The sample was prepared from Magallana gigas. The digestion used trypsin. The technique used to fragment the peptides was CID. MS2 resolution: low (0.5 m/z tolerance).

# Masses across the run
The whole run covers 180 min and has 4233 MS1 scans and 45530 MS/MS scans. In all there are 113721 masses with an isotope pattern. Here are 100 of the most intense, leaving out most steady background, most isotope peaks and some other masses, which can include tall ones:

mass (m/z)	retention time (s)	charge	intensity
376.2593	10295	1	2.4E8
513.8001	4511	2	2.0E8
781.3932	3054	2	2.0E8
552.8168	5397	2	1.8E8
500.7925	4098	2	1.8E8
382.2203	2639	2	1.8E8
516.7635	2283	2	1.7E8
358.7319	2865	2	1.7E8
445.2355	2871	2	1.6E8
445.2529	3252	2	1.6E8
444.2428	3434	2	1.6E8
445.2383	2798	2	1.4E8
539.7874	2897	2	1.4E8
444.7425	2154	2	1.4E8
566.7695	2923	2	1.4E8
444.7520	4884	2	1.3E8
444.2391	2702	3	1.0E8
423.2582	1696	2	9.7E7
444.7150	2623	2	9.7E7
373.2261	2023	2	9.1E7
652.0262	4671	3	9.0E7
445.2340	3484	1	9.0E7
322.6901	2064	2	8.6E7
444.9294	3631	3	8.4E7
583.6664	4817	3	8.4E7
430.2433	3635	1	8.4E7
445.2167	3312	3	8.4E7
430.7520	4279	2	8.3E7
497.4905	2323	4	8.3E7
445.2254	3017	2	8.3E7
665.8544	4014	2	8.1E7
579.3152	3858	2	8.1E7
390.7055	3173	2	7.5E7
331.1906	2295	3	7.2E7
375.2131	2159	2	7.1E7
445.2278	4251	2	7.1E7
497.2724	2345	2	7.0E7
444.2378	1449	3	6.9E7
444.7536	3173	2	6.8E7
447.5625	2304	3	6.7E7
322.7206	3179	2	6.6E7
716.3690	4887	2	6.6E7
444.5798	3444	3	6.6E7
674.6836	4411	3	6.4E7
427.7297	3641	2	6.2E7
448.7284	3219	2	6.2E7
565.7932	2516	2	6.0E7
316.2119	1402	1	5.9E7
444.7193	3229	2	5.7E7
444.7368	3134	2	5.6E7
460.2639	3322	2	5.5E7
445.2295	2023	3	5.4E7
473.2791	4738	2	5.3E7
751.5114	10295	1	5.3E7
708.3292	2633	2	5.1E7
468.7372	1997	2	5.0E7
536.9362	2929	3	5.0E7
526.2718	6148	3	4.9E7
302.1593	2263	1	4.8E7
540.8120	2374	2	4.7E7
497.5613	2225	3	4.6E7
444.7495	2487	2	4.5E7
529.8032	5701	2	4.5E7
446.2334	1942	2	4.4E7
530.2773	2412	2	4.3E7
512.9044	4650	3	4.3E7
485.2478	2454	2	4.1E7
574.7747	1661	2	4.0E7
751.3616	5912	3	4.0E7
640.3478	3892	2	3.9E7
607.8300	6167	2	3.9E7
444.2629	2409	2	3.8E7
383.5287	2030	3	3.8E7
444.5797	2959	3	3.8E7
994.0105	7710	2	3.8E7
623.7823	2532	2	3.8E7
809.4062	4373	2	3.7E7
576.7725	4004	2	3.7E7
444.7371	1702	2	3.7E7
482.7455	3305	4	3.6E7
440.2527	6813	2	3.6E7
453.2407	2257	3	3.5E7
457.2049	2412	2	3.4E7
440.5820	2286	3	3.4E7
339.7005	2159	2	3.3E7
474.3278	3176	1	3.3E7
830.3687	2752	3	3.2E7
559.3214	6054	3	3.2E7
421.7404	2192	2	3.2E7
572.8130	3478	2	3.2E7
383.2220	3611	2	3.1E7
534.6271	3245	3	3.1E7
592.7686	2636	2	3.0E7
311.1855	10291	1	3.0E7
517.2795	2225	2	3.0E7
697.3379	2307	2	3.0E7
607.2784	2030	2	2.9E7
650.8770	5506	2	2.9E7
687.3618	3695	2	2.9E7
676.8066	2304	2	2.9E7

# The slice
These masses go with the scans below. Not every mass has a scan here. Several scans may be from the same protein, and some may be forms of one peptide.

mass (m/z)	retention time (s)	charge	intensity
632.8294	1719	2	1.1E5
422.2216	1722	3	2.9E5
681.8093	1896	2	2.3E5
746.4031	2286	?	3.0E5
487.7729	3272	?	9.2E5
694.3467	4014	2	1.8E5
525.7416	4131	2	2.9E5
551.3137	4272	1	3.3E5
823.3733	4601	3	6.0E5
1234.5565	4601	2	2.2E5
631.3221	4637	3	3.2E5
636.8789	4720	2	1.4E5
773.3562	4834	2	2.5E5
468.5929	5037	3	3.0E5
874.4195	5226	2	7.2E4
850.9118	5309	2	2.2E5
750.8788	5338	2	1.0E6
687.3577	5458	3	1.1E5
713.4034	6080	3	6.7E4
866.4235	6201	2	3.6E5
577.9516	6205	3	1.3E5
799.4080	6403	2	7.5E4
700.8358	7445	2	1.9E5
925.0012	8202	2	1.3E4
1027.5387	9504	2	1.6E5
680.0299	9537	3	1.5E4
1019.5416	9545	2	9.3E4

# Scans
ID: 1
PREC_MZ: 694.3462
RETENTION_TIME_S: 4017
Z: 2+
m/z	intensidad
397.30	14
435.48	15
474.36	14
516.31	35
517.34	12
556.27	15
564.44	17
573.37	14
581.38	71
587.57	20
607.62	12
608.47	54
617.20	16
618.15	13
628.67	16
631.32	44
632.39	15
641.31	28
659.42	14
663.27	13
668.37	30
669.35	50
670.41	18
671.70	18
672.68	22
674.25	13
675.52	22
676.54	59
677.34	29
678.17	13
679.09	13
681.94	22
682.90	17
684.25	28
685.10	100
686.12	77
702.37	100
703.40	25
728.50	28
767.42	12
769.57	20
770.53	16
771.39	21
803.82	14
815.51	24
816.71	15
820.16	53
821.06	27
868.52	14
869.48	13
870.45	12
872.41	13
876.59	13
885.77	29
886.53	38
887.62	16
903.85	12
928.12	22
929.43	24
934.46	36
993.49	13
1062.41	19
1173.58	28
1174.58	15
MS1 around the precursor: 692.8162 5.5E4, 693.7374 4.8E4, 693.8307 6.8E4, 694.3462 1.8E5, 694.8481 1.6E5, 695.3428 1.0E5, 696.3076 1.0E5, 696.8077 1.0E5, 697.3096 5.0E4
Peak labels: 516.31 y5; 517.34 y5 iso1; 556.27 b5-NH3; 573.37 b5; 631.32 y6; 632.39 y6 iso1; 668.37 b6-H2O; 669.35 b6-NH3; 670.41 b6-NH3 iso1; 685.10 prec-H2O++; 702.37 y7; 703.40 y7 iso1; 815.51 y8; 816.71 y8 iso1; 872.41 b8; 929.43 y9; 1173.58 y11; 1174.58 y11 iso1
Candidate peptides:
* TLDENIADNGGLR, probability 99%

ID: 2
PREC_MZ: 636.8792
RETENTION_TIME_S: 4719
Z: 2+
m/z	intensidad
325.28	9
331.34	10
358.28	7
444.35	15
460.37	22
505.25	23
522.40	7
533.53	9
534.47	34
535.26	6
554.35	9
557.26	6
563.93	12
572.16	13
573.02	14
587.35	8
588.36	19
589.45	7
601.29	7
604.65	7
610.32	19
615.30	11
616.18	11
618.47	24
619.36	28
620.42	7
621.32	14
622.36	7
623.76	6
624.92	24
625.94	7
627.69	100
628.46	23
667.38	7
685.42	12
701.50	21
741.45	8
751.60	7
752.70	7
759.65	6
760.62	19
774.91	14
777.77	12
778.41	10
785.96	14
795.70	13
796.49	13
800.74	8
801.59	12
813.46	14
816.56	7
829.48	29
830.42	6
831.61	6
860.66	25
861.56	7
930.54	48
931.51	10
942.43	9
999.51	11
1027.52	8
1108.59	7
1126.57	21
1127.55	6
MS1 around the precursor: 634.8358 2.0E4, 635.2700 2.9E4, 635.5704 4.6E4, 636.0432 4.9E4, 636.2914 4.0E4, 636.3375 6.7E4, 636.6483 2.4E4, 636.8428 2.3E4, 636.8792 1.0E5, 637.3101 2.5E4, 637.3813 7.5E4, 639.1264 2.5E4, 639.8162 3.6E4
Peak labels: 325.28 b4-H2O; 444.35 b5; 460.37 y4; 522.40 y9++; 554.35 b6-H2O; 572.16 b6; 573.02 y10++; 588.36 y5; 589.45 y5 iso1; 627.69 prec-H2O++; 667.38 b7-H2O; 685.42 b7; 701.50 y6; 796.49 b8-NH3; 813.46 b8; 829.48 y7; 830.42 y7 iso1; 930.54 y8; 931.51 y8 iso1; 1027.52 b10; 1108.59 b11-H2O; 1126.57 b11; 1127.55 b11 iso1
Candidate peptides:
* GATITQIQTLVK, probability 99%

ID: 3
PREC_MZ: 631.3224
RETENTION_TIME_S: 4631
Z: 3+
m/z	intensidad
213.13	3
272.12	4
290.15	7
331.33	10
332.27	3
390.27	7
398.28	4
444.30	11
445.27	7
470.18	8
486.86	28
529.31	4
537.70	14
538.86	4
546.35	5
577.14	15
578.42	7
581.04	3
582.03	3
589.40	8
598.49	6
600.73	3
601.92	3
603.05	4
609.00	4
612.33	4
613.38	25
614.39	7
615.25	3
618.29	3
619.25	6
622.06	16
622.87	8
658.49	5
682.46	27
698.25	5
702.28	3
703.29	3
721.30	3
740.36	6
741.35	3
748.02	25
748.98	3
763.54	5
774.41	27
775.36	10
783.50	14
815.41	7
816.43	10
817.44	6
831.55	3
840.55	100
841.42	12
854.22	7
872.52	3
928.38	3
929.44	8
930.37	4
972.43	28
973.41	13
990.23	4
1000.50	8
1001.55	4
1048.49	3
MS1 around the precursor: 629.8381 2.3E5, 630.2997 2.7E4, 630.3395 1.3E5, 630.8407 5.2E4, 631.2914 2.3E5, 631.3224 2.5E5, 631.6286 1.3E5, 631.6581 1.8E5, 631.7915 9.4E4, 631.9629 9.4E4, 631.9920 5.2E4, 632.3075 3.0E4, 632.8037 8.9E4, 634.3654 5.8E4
Peak labels: 213.13 b2; 272.12 y2-H2O; 290.15 y2; 398.28 b4; 529.31 b5; 577.14 y5 or b11++; 589.40 y10++; 658.49 b12++; 682.46 y12++; 740.36 y6; 741.35 y6 iso1; 748.02 y13++; 774.41 y14-H2O++; 783.50 y14++; 840.55 y15++
Candidate peptides:
* VINAMGEPIKVYGETDR, probability 99%

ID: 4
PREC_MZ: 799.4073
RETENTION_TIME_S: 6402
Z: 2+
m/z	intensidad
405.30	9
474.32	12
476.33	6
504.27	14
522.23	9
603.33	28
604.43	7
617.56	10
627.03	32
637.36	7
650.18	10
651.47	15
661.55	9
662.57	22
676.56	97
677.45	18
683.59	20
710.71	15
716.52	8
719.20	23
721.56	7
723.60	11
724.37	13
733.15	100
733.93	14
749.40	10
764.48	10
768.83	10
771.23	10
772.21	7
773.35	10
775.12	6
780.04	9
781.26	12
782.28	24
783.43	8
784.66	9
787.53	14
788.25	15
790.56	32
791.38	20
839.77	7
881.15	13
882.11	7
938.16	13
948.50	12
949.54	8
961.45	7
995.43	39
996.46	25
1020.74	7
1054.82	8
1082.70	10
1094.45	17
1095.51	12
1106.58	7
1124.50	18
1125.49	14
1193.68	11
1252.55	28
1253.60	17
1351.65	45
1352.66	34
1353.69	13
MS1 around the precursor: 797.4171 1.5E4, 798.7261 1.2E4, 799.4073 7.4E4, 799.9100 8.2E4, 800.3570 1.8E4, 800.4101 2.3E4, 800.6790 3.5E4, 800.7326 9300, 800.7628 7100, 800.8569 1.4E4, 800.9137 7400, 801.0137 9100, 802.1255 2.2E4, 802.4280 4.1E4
Peak labels: 405.30 b3; 474.32 y4; 476.33 a4; 504.27 b4; 603.33 b5; 604.43 b5 iso1; 627.03 b11++; 637.36 y5; 661.55 y12++; 676.56 b12++; 733.15 b13++; 790.56 prec-H2O++; 961.45 b9; 995.43 y9; 996.46 y9 iso1; 1094.45 y10; 1095.51 y10 iso1; 1106.58 b10-H2O; 1124.50 b10; 1125.49 b10 iso1; 1193.68 y11; 1252.55 b11; 1253.60 b11 iso1; 1351.65 b12; 1352.66 b12 iso1
Candidate peptides:
* YLQVVGDDAYKVLD, probability 99%

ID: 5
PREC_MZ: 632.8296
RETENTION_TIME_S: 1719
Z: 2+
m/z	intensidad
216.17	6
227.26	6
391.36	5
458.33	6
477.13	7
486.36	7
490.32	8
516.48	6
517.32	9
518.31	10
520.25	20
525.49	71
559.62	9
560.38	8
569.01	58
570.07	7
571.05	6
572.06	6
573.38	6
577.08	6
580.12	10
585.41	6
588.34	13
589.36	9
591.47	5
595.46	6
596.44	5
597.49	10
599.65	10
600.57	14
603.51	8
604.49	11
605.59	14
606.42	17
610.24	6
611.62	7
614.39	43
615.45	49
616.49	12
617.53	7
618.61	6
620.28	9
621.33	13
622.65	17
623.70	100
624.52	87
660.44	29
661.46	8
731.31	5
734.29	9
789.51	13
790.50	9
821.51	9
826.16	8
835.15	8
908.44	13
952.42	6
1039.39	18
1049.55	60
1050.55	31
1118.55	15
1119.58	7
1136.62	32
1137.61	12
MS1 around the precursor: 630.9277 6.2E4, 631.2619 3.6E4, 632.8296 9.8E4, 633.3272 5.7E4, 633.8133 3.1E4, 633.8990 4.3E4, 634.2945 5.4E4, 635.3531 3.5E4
Peak labels: 216.17 b2; 458.33 b4-H2O; 490.32 y5; 525.49 y10++; 569.01 y11++; 585.41 y6-H2O; 588.34 b5-NH3; 603.51 y6; 623.70 prec-H2O++; 660.44 y7; 661.46 y7 iso1; 789.51 y8; 952.42 y9; 1049.55 y10; 1050.55 y10 iso1; 1118.55 b11; 1136.62 y11; 1137.61 y11 iso1
Candidate peptides:
* KSPYEGLSAGQK, probability 99%

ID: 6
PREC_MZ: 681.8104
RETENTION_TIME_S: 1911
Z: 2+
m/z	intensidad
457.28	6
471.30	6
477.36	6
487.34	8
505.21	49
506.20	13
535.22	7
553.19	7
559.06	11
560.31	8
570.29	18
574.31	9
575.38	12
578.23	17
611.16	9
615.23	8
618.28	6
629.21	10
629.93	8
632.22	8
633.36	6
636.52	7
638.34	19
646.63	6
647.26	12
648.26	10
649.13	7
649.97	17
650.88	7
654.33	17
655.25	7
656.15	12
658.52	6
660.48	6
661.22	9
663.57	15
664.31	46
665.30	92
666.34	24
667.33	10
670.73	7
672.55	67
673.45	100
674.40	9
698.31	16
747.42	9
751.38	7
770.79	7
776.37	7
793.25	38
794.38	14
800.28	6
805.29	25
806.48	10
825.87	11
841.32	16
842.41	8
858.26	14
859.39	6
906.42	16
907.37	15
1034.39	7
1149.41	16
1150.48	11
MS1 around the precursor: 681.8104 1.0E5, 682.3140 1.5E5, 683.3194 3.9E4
Peak labels: 457.28 b4; 505.21 y4; 506.20 y4 iso1; 553.19 b5-NH3; 570.29 b5; 575.38 y9++; 632.22 y10++; 647.26 y5-H2O; 665.30 y5; 666.34 y5 iso1; 672.55 prec-H2O++; 698.31 b6; 776.37 y6-NH3; 793.25 y6; 794.38 y6 iso1; 841.32 b7-NH3; 842.41 b7-NH3 iso1; 858.26 b7; 859.39 b7 iso1; 906.42 y7; 1034.39 y8; 1149.41 y9; 1150.48 y9 iso1
Candidate peptides:
* VNDQLQC[+57.0215]PTC[+57.0215]K, probability 99%

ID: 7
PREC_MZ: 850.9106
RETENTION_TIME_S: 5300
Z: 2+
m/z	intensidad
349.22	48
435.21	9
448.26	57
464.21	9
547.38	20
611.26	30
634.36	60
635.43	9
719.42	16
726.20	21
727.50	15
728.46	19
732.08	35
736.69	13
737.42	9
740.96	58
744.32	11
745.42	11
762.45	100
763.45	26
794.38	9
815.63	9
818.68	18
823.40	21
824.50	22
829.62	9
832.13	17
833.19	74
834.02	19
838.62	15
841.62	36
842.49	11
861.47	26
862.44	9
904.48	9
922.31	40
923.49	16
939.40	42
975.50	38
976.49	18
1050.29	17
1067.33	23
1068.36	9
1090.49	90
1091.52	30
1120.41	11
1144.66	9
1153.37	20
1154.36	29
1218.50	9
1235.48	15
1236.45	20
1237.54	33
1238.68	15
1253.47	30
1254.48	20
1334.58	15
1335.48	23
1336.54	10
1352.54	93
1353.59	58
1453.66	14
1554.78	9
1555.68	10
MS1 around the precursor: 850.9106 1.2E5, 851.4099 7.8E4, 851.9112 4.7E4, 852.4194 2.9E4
Peak labels: 349.22 y3; 448.26 y4; 464.21 b4; 547.38 y5; 611.26 b5; 634.36 y6; 635.43 y6 iso1; 726.20 b6; 740.96 y13++; 762.45 y7; 763.45 y7 iso1; 841.62 prec-H2O++; 861.47 y8; 862.44 y8 iso1; 922.31 b8-NH3; 923.49 b8-NH3 iso1; 939.40 b8; 975.50 y9; 976.49 y9 iso1; 1050.29 b9-NH3; 1067.33 b9; 1068.36 b9 iso1; 1090.49 y10; 1091.52 y10 iso1; 1154.36 b10; 1235.48 b11-H2O; 1236.45 b11-NH3; 1237.54 y11; 1238.68 y11 iso1; 1253.47 b11; 1254.48 b11 iso1; 1334.58 b12-H2O or y12-H2O; 1352.54 y12 or b12; 1453.66 b13; 1554.78 b14; 1555.68 b14 iso1
Candidate peptides:
* GYQDFDNVQSVVTTK, probability 99%

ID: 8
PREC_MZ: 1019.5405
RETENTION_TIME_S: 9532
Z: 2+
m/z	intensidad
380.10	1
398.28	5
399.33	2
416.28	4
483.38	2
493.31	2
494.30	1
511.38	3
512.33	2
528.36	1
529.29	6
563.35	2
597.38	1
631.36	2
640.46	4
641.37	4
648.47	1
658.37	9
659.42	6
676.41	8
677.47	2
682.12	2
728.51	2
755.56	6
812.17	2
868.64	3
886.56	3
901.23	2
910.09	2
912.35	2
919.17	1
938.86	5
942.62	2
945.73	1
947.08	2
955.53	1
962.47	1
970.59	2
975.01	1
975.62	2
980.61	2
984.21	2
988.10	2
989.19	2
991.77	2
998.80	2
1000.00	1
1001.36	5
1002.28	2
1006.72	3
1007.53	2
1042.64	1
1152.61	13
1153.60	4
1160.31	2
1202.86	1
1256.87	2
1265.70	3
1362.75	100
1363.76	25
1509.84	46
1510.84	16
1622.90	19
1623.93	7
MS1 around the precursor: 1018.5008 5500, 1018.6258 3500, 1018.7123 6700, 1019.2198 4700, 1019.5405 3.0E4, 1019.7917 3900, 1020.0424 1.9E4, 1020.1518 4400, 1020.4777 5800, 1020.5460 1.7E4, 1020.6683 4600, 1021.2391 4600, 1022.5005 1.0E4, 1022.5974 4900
Peak labels: 398.28 b4-H2O; 416.28 b4; 511.38 b5-H2O; 529.29 b5; 597.38 y5; 658.37 b6-H2O; 676.41 b6; 677.47 b6 iso1; 728.51 y6; 812.17 y14++; 886.56 b8; 910.09 y16-H2O++; 1152.61 y10; 1153.60 y10 iso1; 1265.70 y11; 1362.75 y12; 1363.76 y12 iso1; 1509.84 y13; 1510.84 y13 iso1; 1622.90 y14; 1623.93 y14 iso1
Candidate peptides:
* NSTIIFPLPIDVMATFMK, probability 99%

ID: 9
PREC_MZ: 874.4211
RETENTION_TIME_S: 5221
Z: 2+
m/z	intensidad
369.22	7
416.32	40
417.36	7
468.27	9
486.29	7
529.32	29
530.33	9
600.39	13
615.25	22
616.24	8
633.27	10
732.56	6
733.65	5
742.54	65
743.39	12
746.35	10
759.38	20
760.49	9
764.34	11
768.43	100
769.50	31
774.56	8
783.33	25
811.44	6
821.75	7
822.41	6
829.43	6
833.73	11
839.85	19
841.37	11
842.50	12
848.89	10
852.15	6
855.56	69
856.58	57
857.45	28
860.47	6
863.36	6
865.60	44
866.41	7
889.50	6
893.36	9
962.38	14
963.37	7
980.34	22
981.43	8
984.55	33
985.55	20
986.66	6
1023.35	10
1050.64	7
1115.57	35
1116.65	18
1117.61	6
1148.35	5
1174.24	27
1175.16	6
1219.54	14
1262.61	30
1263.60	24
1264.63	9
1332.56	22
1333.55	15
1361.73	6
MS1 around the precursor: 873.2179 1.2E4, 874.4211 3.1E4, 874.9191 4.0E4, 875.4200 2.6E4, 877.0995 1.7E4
Peak labels: 369.22 b4-H2O; 416.32 y3; 417.36 y3 iso1; 468.27 b5-H2O; 486.29 b5; 529.32 y4; 530.33 y4 iso1; 600.39 y5; 615.25 b6-H2O; 633.27 b6; 746.35 b7-H2O; 764.34 b7; 768.43 y7; 769.50 y7 iso1; 774.56 y14++; 855.56 y8; 865.60 prec-H2O++; 893.36 b8; 962.38 b9-H2O; 980.34 b9; 981.43 b9 iso1; 984.55 y9; 985.55 y9 iso1; 1115.57 y10; 1116.65 y10 iso1; 1148.35 b11; 1219.54 b12; 1262.61 y11; 1263.60 y11 iso1; 1332.56 b13; 1333.55 b13 iso1; 1361.73 y12
Candidate peptides:
* EAADVM[+15.9949]MESPAAIQLR, probability 99%

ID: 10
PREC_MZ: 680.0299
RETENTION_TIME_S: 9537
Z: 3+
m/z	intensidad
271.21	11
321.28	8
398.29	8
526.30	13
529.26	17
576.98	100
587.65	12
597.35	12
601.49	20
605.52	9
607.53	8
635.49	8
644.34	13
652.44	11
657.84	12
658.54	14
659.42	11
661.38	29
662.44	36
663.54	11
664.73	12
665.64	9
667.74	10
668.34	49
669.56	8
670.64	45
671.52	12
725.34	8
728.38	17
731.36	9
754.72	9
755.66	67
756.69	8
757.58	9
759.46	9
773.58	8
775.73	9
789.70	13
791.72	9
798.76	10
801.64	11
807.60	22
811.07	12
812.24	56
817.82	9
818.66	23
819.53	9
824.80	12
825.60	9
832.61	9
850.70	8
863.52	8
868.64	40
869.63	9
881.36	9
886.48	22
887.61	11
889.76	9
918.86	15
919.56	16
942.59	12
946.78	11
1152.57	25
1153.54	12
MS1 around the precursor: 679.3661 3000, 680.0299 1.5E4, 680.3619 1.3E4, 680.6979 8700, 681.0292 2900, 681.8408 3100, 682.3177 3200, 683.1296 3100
The same neutral mass as scan 8, at another charge and at about the same time. Recurring here: that scan's b5, b8, y5, y6, y10 and y14++.
Peak labels: 398.29 b4-H2O; 526.30 y4; 529.26 b5; 576.98 y10++; 597.35 y5; 728.38 y6; 755.66 y13++; 807.60 b15++; 812.24 y14++; 868.64 y15++; 886.48 b8; 887.61 b8 iso1; 942.59 y8; 946.78 b17++; 1152.57 y10; 1153.54 y10 iso1
Candidate peptides:
* NSTIIFPLPIDVMATFMK, probability 99%

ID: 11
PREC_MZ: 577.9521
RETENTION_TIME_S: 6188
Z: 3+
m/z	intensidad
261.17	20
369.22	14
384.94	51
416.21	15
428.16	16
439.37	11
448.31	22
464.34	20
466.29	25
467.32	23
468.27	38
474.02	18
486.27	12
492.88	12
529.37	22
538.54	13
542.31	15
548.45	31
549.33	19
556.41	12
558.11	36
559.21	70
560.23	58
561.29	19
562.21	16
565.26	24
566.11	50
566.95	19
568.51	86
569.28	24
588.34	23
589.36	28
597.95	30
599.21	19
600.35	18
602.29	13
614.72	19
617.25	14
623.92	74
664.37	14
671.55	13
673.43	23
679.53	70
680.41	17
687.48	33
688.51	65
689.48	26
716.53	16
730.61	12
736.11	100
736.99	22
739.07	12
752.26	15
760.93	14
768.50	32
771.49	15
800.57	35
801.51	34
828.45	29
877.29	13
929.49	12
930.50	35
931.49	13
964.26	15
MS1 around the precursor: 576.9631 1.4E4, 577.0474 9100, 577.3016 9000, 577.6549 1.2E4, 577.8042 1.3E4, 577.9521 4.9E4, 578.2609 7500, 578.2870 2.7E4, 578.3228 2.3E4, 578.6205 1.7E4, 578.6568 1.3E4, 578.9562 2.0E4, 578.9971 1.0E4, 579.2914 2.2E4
Against scan 9, the neutral mass is about 15.99 Da lighter. Recurring here: that scan's b5, y3, y4 and y7. Shifted by that mass: that scan's b6 to 617.25, b8 to 877.29, b9 to 964.26.
Peak labels: 369.22 b4-H2O; 384.94 y7++; 416.21 y3; 439.37 b8++; 486.27 b5; 492.88 y9++; 529.37 y4; 558.11 y10++ or b11-H2O++; 599.21 b6-H2O; 602.29 b12++; 617.25 b6; 623.92 y11++; 671.55 y6; 673.43 y12++; 768.50 y7; 877.29 b8; 964.26 b9
Candidate peptides:
* EAADVMMESPAAIQLR, probability 99%

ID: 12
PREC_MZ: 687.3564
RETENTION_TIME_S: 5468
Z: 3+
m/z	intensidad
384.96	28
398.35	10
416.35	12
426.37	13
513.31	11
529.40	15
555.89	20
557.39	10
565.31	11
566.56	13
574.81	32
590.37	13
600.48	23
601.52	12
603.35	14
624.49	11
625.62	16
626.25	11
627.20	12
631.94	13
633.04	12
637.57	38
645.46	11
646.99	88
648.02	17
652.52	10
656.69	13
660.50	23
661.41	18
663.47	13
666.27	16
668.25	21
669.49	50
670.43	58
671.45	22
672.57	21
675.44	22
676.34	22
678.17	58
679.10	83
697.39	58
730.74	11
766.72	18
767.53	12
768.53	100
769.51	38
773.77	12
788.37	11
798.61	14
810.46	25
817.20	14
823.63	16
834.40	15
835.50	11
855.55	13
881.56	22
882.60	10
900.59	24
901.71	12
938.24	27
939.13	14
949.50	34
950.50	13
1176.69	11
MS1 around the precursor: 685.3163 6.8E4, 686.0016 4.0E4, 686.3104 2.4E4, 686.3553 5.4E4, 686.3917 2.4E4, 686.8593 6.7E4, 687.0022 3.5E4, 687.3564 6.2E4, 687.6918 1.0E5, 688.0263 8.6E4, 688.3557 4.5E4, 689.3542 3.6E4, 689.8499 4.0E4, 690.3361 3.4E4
Relative to scan 9, the neutral mass is about 312.22 Da heavier. Shared peaks include scan 9's y3, y4, y5, y7 and y8. Shifted by that mass: that scan's b5 to 798.61 (b8 here).
Peak labels: 384.96 y7++; 416.35 y3; 513.31 b5; 529.40 y4; 566.56 y10++; 600.48 y5; 603.35 b11++; 631.94 y11++; 646.99 b12++; 766.72 b15++; 768.53 y7; 769.51 y7 iso1; 798.61 b8; 855.55 y8
Candidate peptides:
* ALKEAADVMM[+15.9949]ESPAAIQLR, probability 65%
* ALKEAADVM[+15.9949]MESPAAIQLR, probability 35%
The site of the modification is ambiguous.

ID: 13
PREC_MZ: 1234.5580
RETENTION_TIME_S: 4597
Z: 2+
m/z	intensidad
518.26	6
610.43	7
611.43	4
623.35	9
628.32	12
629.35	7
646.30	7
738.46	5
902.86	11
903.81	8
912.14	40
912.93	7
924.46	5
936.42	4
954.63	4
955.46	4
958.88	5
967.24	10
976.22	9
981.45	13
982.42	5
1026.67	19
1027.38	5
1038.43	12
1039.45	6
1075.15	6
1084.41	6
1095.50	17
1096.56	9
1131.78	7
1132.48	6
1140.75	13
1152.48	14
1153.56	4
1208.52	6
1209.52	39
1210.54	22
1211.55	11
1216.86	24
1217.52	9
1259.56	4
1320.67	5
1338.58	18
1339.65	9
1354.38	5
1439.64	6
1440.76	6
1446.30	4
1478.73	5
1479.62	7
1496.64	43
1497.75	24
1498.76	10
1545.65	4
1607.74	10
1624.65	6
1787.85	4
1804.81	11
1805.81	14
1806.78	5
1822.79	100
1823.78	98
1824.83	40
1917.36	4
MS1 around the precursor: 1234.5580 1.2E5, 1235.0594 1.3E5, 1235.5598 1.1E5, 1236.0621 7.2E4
Peak labels: 518.26 b5; 623.35 y5; 628.32 b6-H2O; 646.30 b6; 738.46 y6; 902.86 y19-H2O++; 912.14 y19++; 924.46 y8; 976.22 y20++; 981.45 y9; 982.42 y9 iso1; 1026.67 y21++; 1038.43 y10; 1039.45 y10 iso1; 1095.50 y11; 1096.56 y11 iso1; 1140.75 y23++; 1152.48 y12; 1153.56 y12 iso1; 1209.52 y13; 1210.54 y13 iso1; 1259.56 b12; 1320.67 y14-H2O; 1338.58 y14; 1339.65 y14 iso1; 1439.64 y15; 1478.73 y16-H2O; 1479.62 y16-NH3; 1496.64 y16; 1497.75 y16 iso1; 1607.74 y17-NH3; 1624.65 y17; 1804.81 y19-H2O; 1805.81 y19-NH3; 1806.78 y19-NH3 iso1; 1822.79 y19; 1823.78 y19 iso1
Candidate peptides:
* STIDTQPTQGTEGGGGGGEDELFSK, probability 99%

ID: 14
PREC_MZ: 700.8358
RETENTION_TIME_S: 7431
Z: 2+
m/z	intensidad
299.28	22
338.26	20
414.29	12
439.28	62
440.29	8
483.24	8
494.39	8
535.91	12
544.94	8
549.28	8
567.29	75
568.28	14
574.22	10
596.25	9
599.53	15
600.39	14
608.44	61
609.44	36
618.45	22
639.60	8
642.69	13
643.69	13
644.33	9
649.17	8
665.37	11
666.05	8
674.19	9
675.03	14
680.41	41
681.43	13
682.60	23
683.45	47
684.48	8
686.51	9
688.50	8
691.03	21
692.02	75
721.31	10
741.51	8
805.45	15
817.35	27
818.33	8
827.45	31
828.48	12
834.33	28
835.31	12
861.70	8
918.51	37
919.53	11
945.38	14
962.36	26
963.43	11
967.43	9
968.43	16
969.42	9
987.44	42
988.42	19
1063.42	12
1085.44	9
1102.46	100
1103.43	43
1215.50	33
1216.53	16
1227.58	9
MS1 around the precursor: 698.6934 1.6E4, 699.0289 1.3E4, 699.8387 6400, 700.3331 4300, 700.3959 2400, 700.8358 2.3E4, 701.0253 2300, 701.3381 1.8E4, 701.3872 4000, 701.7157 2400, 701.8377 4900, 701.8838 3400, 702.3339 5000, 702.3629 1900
Peak labels: 299.28 b3; 338.26 y2; 414.29 b4 or y6++; 439.28 y3; 440.29 y3 iso1; 494.39 y7++; 549.28 y4-H2O; 567.29 y4; 568.28 y4 iso1; 574.22 b5; 608.44 y9++; 680.41 y5; 681.43 y5 iso1; 692.02 prec-H2O++; 721.31 b6; 817.35 b7-NH3; 818.33 b7-NH3 iso1; 827.45 y6; 828.48 y6 iso1; 834.33 b7; 835.31 b7 iso1; 945.38 b8-NH3; 962.36 b8; 963.43 b8 iso1; 987.44 y7; 988.42 y7 iso1; 1063.42 b9; 1085.44 y8-NH3; 1102.46 y8; 1103.43 y8 iso1; 1215.50 y9; 1216.53 y9 iso1
Candidate peptides:
* NALDC[+57.0215]FLQTYR, probability 99%

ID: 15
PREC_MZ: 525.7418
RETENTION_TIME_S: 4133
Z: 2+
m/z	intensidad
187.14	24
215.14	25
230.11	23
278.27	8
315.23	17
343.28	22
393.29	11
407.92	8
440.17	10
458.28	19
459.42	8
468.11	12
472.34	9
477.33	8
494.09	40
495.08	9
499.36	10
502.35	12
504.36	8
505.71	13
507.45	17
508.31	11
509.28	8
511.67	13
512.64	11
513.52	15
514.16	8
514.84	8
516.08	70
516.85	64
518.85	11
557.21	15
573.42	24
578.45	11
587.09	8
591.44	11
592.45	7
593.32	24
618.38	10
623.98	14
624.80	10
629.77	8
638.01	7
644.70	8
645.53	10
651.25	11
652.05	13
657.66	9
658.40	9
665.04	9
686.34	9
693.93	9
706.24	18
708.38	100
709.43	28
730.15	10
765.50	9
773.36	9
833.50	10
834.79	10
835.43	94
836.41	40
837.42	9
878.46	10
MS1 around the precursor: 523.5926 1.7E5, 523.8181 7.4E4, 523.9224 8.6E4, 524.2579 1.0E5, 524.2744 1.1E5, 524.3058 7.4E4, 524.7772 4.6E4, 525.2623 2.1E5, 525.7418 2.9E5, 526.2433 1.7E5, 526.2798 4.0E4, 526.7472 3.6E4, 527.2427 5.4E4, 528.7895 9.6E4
Peak labels: 230.11 b3; 278.27 y2; 315.23 a4; 343.28 b4; 393.29 y3; 458.28 b5; 494.09 y4; 495.08 y4 iso1; 557.21 b6; 593.32 y5; 658.40 b7; 708.38 y6; 709.43 y6 iso1; 773.36 b8; 878.46 y8
Candidate peptides:
* DGGLDVTDMK, probability 99%

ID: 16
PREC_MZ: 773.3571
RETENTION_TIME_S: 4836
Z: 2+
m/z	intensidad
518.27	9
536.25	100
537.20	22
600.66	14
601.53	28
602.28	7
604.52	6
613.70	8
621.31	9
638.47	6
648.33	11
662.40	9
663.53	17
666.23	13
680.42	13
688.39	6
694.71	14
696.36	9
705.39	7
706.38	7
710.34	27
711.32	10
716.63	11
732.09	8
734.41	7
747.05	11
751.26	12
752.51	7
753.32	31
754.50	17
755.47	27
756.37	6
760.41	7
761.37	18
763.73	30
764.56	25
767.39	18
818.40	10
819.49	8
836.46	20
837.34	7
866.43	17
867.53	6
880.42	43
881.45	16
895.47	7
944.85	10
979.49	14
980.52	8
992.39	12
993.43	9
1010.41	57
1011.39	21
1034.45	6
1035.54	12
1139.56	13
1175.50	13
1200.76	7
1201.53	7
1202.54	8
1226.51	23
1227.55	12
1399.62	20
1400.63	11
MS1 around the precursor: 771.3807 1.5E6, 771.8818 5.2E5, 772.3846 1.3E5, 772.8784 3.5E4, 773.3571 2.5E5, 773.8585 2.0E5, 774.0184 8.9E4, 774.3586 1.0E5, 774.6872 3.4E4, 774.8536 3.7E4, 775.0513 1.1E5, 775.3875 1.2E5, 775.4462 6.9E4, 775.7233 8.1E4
Peak labels: 518.27 y4-H2O; 536.25 y4; 537.20 y4 iso1; 648.33 b6-H2O; 663.53 y11++; 666.23 b6; 710.34 y5; 711.32 y5 iso1; 761.37 b7-H2O; 767.39 y6; 818.40 b8-H2O; 836.46 b8; 837.34 b8 iso1; 880.42 y7; 881.45 y7 iso1; 979.49 y8; 980.52 y8 iso1; 992.39 b9-H2O; 993.43 b9-H2O iso1; 1010.41 b9; 1011.39 b9 iso1; 1139.56 y9; 1226.51 y10; 1227.55 y10 iso1; 1399.62 b12; 1400.63 b12 iso1
Candidate peptides:
* GYVSC[+57.0215]VLGC[+71.0371]PYEK, probability 90%

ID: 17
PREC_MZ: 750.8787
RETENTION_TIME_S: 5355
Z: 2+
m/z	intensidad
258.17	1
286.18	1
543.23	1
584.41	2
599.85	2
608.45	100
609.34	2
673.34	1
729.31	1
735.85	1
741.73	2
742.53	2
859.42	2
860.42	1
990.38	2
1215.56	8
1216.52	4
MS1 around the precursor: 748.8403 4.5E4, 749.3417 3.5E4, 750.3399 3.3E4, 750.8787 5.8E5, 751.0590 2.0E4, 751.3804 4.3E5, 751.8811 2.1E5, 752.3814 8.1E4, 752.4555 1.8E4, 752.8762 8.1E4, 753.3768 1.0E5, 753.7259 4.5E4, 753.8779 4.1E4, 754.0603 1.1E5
Peak labels: 258.17 a2; 608.45 y11++; 859.42 y8; 860.42 y8 iso1; 990.38 y9; 1215.56 y11; 1216.52 y11 iso1
Candidate peptides:
* WVPQMADNAEVLK, probability 90%

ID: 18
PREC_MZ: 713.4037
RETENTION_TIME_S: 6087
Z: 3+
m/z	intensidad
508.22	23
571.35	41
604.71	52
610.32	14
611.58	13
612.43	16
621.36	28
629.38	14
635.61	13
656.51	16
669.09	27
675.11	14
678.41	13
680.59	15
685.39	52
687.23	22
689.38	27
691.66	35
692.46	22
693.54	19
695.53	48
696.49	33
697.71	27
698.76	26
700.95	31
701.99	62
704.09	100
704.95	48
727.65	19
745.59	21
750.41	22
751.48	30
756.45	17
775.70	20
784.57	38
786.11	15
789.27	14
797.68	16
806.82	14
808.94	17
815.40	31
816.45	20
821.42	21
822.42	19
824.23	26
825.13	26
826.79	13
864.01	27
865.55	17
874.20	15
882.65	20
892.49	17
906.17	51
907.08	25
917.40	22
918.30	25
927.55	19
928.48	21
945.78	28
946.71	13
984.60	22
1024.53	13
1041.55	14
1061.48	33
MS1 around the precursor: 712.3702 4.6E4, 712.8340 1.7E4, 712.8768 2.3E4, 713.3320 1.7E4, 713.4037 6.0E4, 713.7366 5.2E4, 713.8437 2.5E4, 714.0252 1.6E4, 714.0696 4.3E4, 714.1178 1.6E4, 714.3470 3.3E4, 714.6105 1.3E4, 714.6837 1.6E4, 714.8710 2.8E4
Peak labels: 571.35 y5; 612.43 b6; 685.39 y6; 691.66 b14++; 727.65 b15++; 756.45 y7; 784.57 b16++; 882.65 b18++; 927.55 b9; 984.60 y9 or b10; 1041.55 y10
Candidate peptides:
* KLSLGITDVGIGNNANPVSLR, probability 90%

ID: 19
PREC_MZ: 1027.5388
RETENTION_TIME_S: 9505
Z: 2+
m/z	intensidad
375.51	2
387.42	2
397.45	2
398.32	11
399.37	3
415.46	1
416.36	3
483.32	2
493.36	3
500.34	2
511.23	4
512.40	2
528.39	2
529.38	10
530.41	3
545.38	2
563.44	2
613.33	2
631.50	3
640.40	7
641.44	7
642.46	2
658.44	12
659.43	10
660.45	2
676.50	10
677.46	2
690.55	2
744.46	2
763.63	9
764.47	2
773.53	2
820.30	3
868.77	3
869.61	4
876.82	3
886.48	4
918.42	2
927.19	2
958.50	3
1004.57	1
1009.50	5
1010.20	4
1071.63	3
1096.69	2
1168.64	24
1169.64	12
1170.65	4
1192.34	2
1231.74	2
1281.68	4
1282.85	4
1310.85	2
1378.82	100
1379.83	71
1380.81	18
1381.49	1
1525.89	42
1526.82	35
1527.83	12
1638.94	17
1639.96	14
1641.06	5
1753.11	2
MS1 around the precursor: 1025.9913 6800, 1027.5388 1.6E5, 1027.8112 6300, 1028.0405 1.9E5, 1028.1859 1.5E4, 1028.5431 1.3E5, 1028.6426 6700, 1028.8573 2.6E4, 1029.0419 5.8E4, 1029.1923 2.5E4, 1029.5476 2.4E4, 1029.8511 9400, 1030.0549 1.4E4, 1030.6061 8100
Compared with scan 10, the neutral mass is about 16.00 Da heavier. The peaks in common include scan 10's b5 and b8. Moved by the same mass, divided by the ion's charge: scan 10's y5 to 613.33, y6 to 744.46, y8 to 958.50, y10 to 1168.64, y13++ to 763.63.
Peak labels: 398.32 b4-H2O; 416.36 b4; 511.23 b5-H2O; 529.38 b5; 530.41 b5 iso1; 613.33 y5; 641.44 y11++; 658.44 b6-H2O; 676.50 b6; 677.46 b6 iso1; 744.46 y6; 763.63 y13++; 773.53 b7; 820.30 y14++; 869.61 b8-NH3; 876.82 y15++; 886.48 b8; 927.19 y16++; 958.50 y8; 1071.63 y9; 1096.69 b10; 1168.64 y10; 1169.64 y10 iso1; 1281.68 y11; 1310.85 b12; 1378.82 y12; 1379.83 y12 iso1; 1525.89 y13; 1526.82 y13 iso1; 1638.94 y14; 1639.96 y14 iso1
Candidate peptides:
* NSTIIFPLPIDVMATFM[+15.9949]K, probability 65%
* NSTIIFPLPIDVM[+15.9949]ATFMK, probability 30%
The site of the modification is ambiguous.

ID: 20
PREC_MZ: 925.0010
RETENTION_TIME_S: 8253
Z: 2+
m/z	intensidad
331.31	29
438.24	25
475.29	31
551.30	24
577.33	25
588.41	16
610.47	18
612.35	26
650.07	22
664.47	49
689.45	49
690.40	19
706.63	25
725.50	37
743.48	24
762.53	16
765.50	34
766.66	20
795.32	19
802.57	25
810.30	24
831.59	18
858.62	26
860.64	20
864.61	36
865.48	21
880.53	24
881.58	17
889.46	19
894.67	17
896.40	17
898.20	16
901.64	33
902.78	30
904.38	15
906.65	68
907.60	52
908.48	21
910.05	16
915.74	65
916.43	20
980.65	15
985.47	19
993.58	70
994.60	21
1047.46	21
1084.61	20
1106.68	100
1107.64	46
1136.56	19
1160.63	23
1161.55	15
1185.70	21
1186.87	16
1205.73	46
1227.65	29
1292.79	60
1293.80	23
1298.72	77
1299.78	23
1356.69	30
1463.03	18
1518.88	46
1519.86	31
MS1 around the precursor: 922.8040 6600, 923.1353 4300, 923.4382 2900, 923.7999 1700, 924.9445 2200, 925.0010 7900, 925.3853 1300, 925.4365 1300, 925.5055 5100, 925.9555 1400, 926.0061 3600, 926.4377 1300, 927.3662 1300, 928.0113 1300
Peak labels: 331.31 y3; 577.33 y5; 664.47 y6; 725.50 b8-H2O; 743.48 b8; 765.50 y7; 766.66 y7 iso1; 864.61 y8; 865.48 y8 iso1; 915.74 prec-H2O++; 985.47 b10; 993.58 y9; 994.60 y9 iso1; 1084.61 b11; 1106.68 y10; 1107.64 y10 iso1; 1185.70 b12; 1186.87 b12 iso1; 1205.73 y11; 1292.79 y12; 1293.80 y12 iso1; 1463.03 y14; 1518.88 b15; 1519.86 b15 iso1
Candidate peptides:
* LSDAGLSVIEVTSFVSPK, probability 99%

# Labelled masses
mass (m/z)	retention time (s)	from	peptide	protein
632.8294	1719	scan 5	KSPYEGLSAGQK	Mitochondrial import inner membrane translocase subunit Tim21 (K1Q484)
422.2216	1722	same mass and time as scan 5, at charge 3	KSPYEGLSAGQK	Mitochondrial import inner membrane translocase subunit Tim21 (K1Q484)
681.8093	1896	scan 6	VNDQLQC[+57.0215]PTC[+57.0215]K	E3 ubiquitin-protein ligase TRIM33 (K1QB30)
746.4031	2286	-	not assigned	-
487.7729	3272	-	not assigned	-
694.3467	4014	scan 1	TLDENIADNGGLR	Endothelin-converting enzyme 1 (A0A8W8IU05)
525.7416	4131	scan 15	DGGLDVTDMK	E3 ubiquitin-protein ligase TRIM33 (K1QB30)
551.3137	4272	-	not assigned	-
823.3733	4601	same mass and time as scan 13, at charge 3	STIDTQPTQGTEGGGGGGEDELFSK	Small ribosomal subunit protein uS10m (A0A8W8I2Z4)
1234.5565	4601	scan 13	STIDTQPTQGTEGGGGGGEDELFSK	Small ribosomal subunit protein uS10m (A0A8W8I2Z4)
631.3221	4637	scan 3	VINAMGEPIKVYGETDR	Mitochondrial import inner membrane translocase subunit Tim21 (K1Q484)
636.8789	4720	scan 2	GATITQIQTLVK	Endothelin-converting enzyme 1 (A0A8W8IU05)
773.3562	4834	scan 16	GYVSC[+57.0215]VLGC[+71.0371]PYEK	hydroxymethylglutaryl-CoA lyase (A0A8W8N611)
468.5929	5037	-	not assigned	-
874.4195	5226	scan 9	EAADVM[+15.9949]MESPAAIQLR	Mechanosensory protein 2 (K1Q525)
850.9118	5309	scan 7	GYQDFDNVQSVVTTK	Purinergic receptor (A0A8W8JS96)
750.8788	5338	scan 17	WVPQMADNAEVLK	hydroxymethylglutaryl-CoA lyase (A0A8W8N611)
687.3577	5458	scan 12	ALKEAADVMM[+15.9949]ESPAAIQLR (site uncertain)	Mechanosensory protein 2 (K1Q525)
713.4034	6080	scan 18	KLSLGITDVGIGNNANPVSLR	Receptor-type tyrosine-protein phosphatase N2 (A0A8W8MCP9)
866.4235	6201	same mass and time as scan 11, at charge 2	EAADVMMESPAAIQLR	Mechanosensory protein 2 (K1Q525)
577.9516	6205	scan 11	EAADVMMESPAAIQLR	Mechanosensory protein 2 (K1Q525)
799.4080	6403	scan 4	YLQVVGDDAYKVLD	Purinergic receptor (A0A8W8JS96)
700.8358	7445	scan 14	NALDC[+57.0215]FLQTYR	Mitochondrial ornithine transporter 1 (A0A8W8MQB9)
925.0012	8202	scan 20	LSDAGLSVIEVTSFVSPK	hydroxymethylglutaryl-CoA lyase (A0A8W8N611)
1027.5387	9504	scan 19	NSTIIFPLPIDVMATFM[+15.9949]K (site uncertain)	Mechanosensory protein 2 (K1Q525)
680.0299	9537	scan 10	NSTIIFPLPIDVMATFMK	Mechanosensory protein 2 (K1Q525)
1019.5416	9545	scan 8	NSTIIFPLPIDVMATFMK	Mechanosensory protein 2 (K1Q525)

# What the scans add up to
- Scans 1 and 2: 2 peptides of Endothelin-converting enzyme 1 (A0A8W8IU05, Magallana gigas). These scans cover residues 513-524 and 718-730 of its 824 residues.
- Scans 3 and 5: 2 peptides of Mitochondrial import inner membrane translocase subunit Tim21 (CGI_10003269, K1Q484, Magallana gigas). These scans cover residues 70-81 and 136-152 of its 222 residues.
- Scans 4 and 7: 2 peptides of Purinergic receptor (A0A8W8JS96, Magallana gigas). These scans cover residues 52-66 and 387-400 of its 400 residues.
- Scans 6 and 15: 2 peptides of E3 ubiquitin-protein ligase TRIM33 (CGI_10011327, K1QB30, Magallana gigas). These scans cover residues 94-104 and 447-456 of its 756 residues.
- Scans 8, 9, 10, 11, 12 and 19: 3 peptides of Mechanosensory protein 2 (CGI_10014243, K1Q525, Magallana gigas). These scans cover residues 207-225 and 337-354 of its 355 residues.
- Scans 16, 17 and 20: 3 peptides of hydroxymethylglutaryl-CoA lyase (A0A8W8N611, Magallana gigas). These scans cover residues 64-94 and 167-179 of its 327 residues.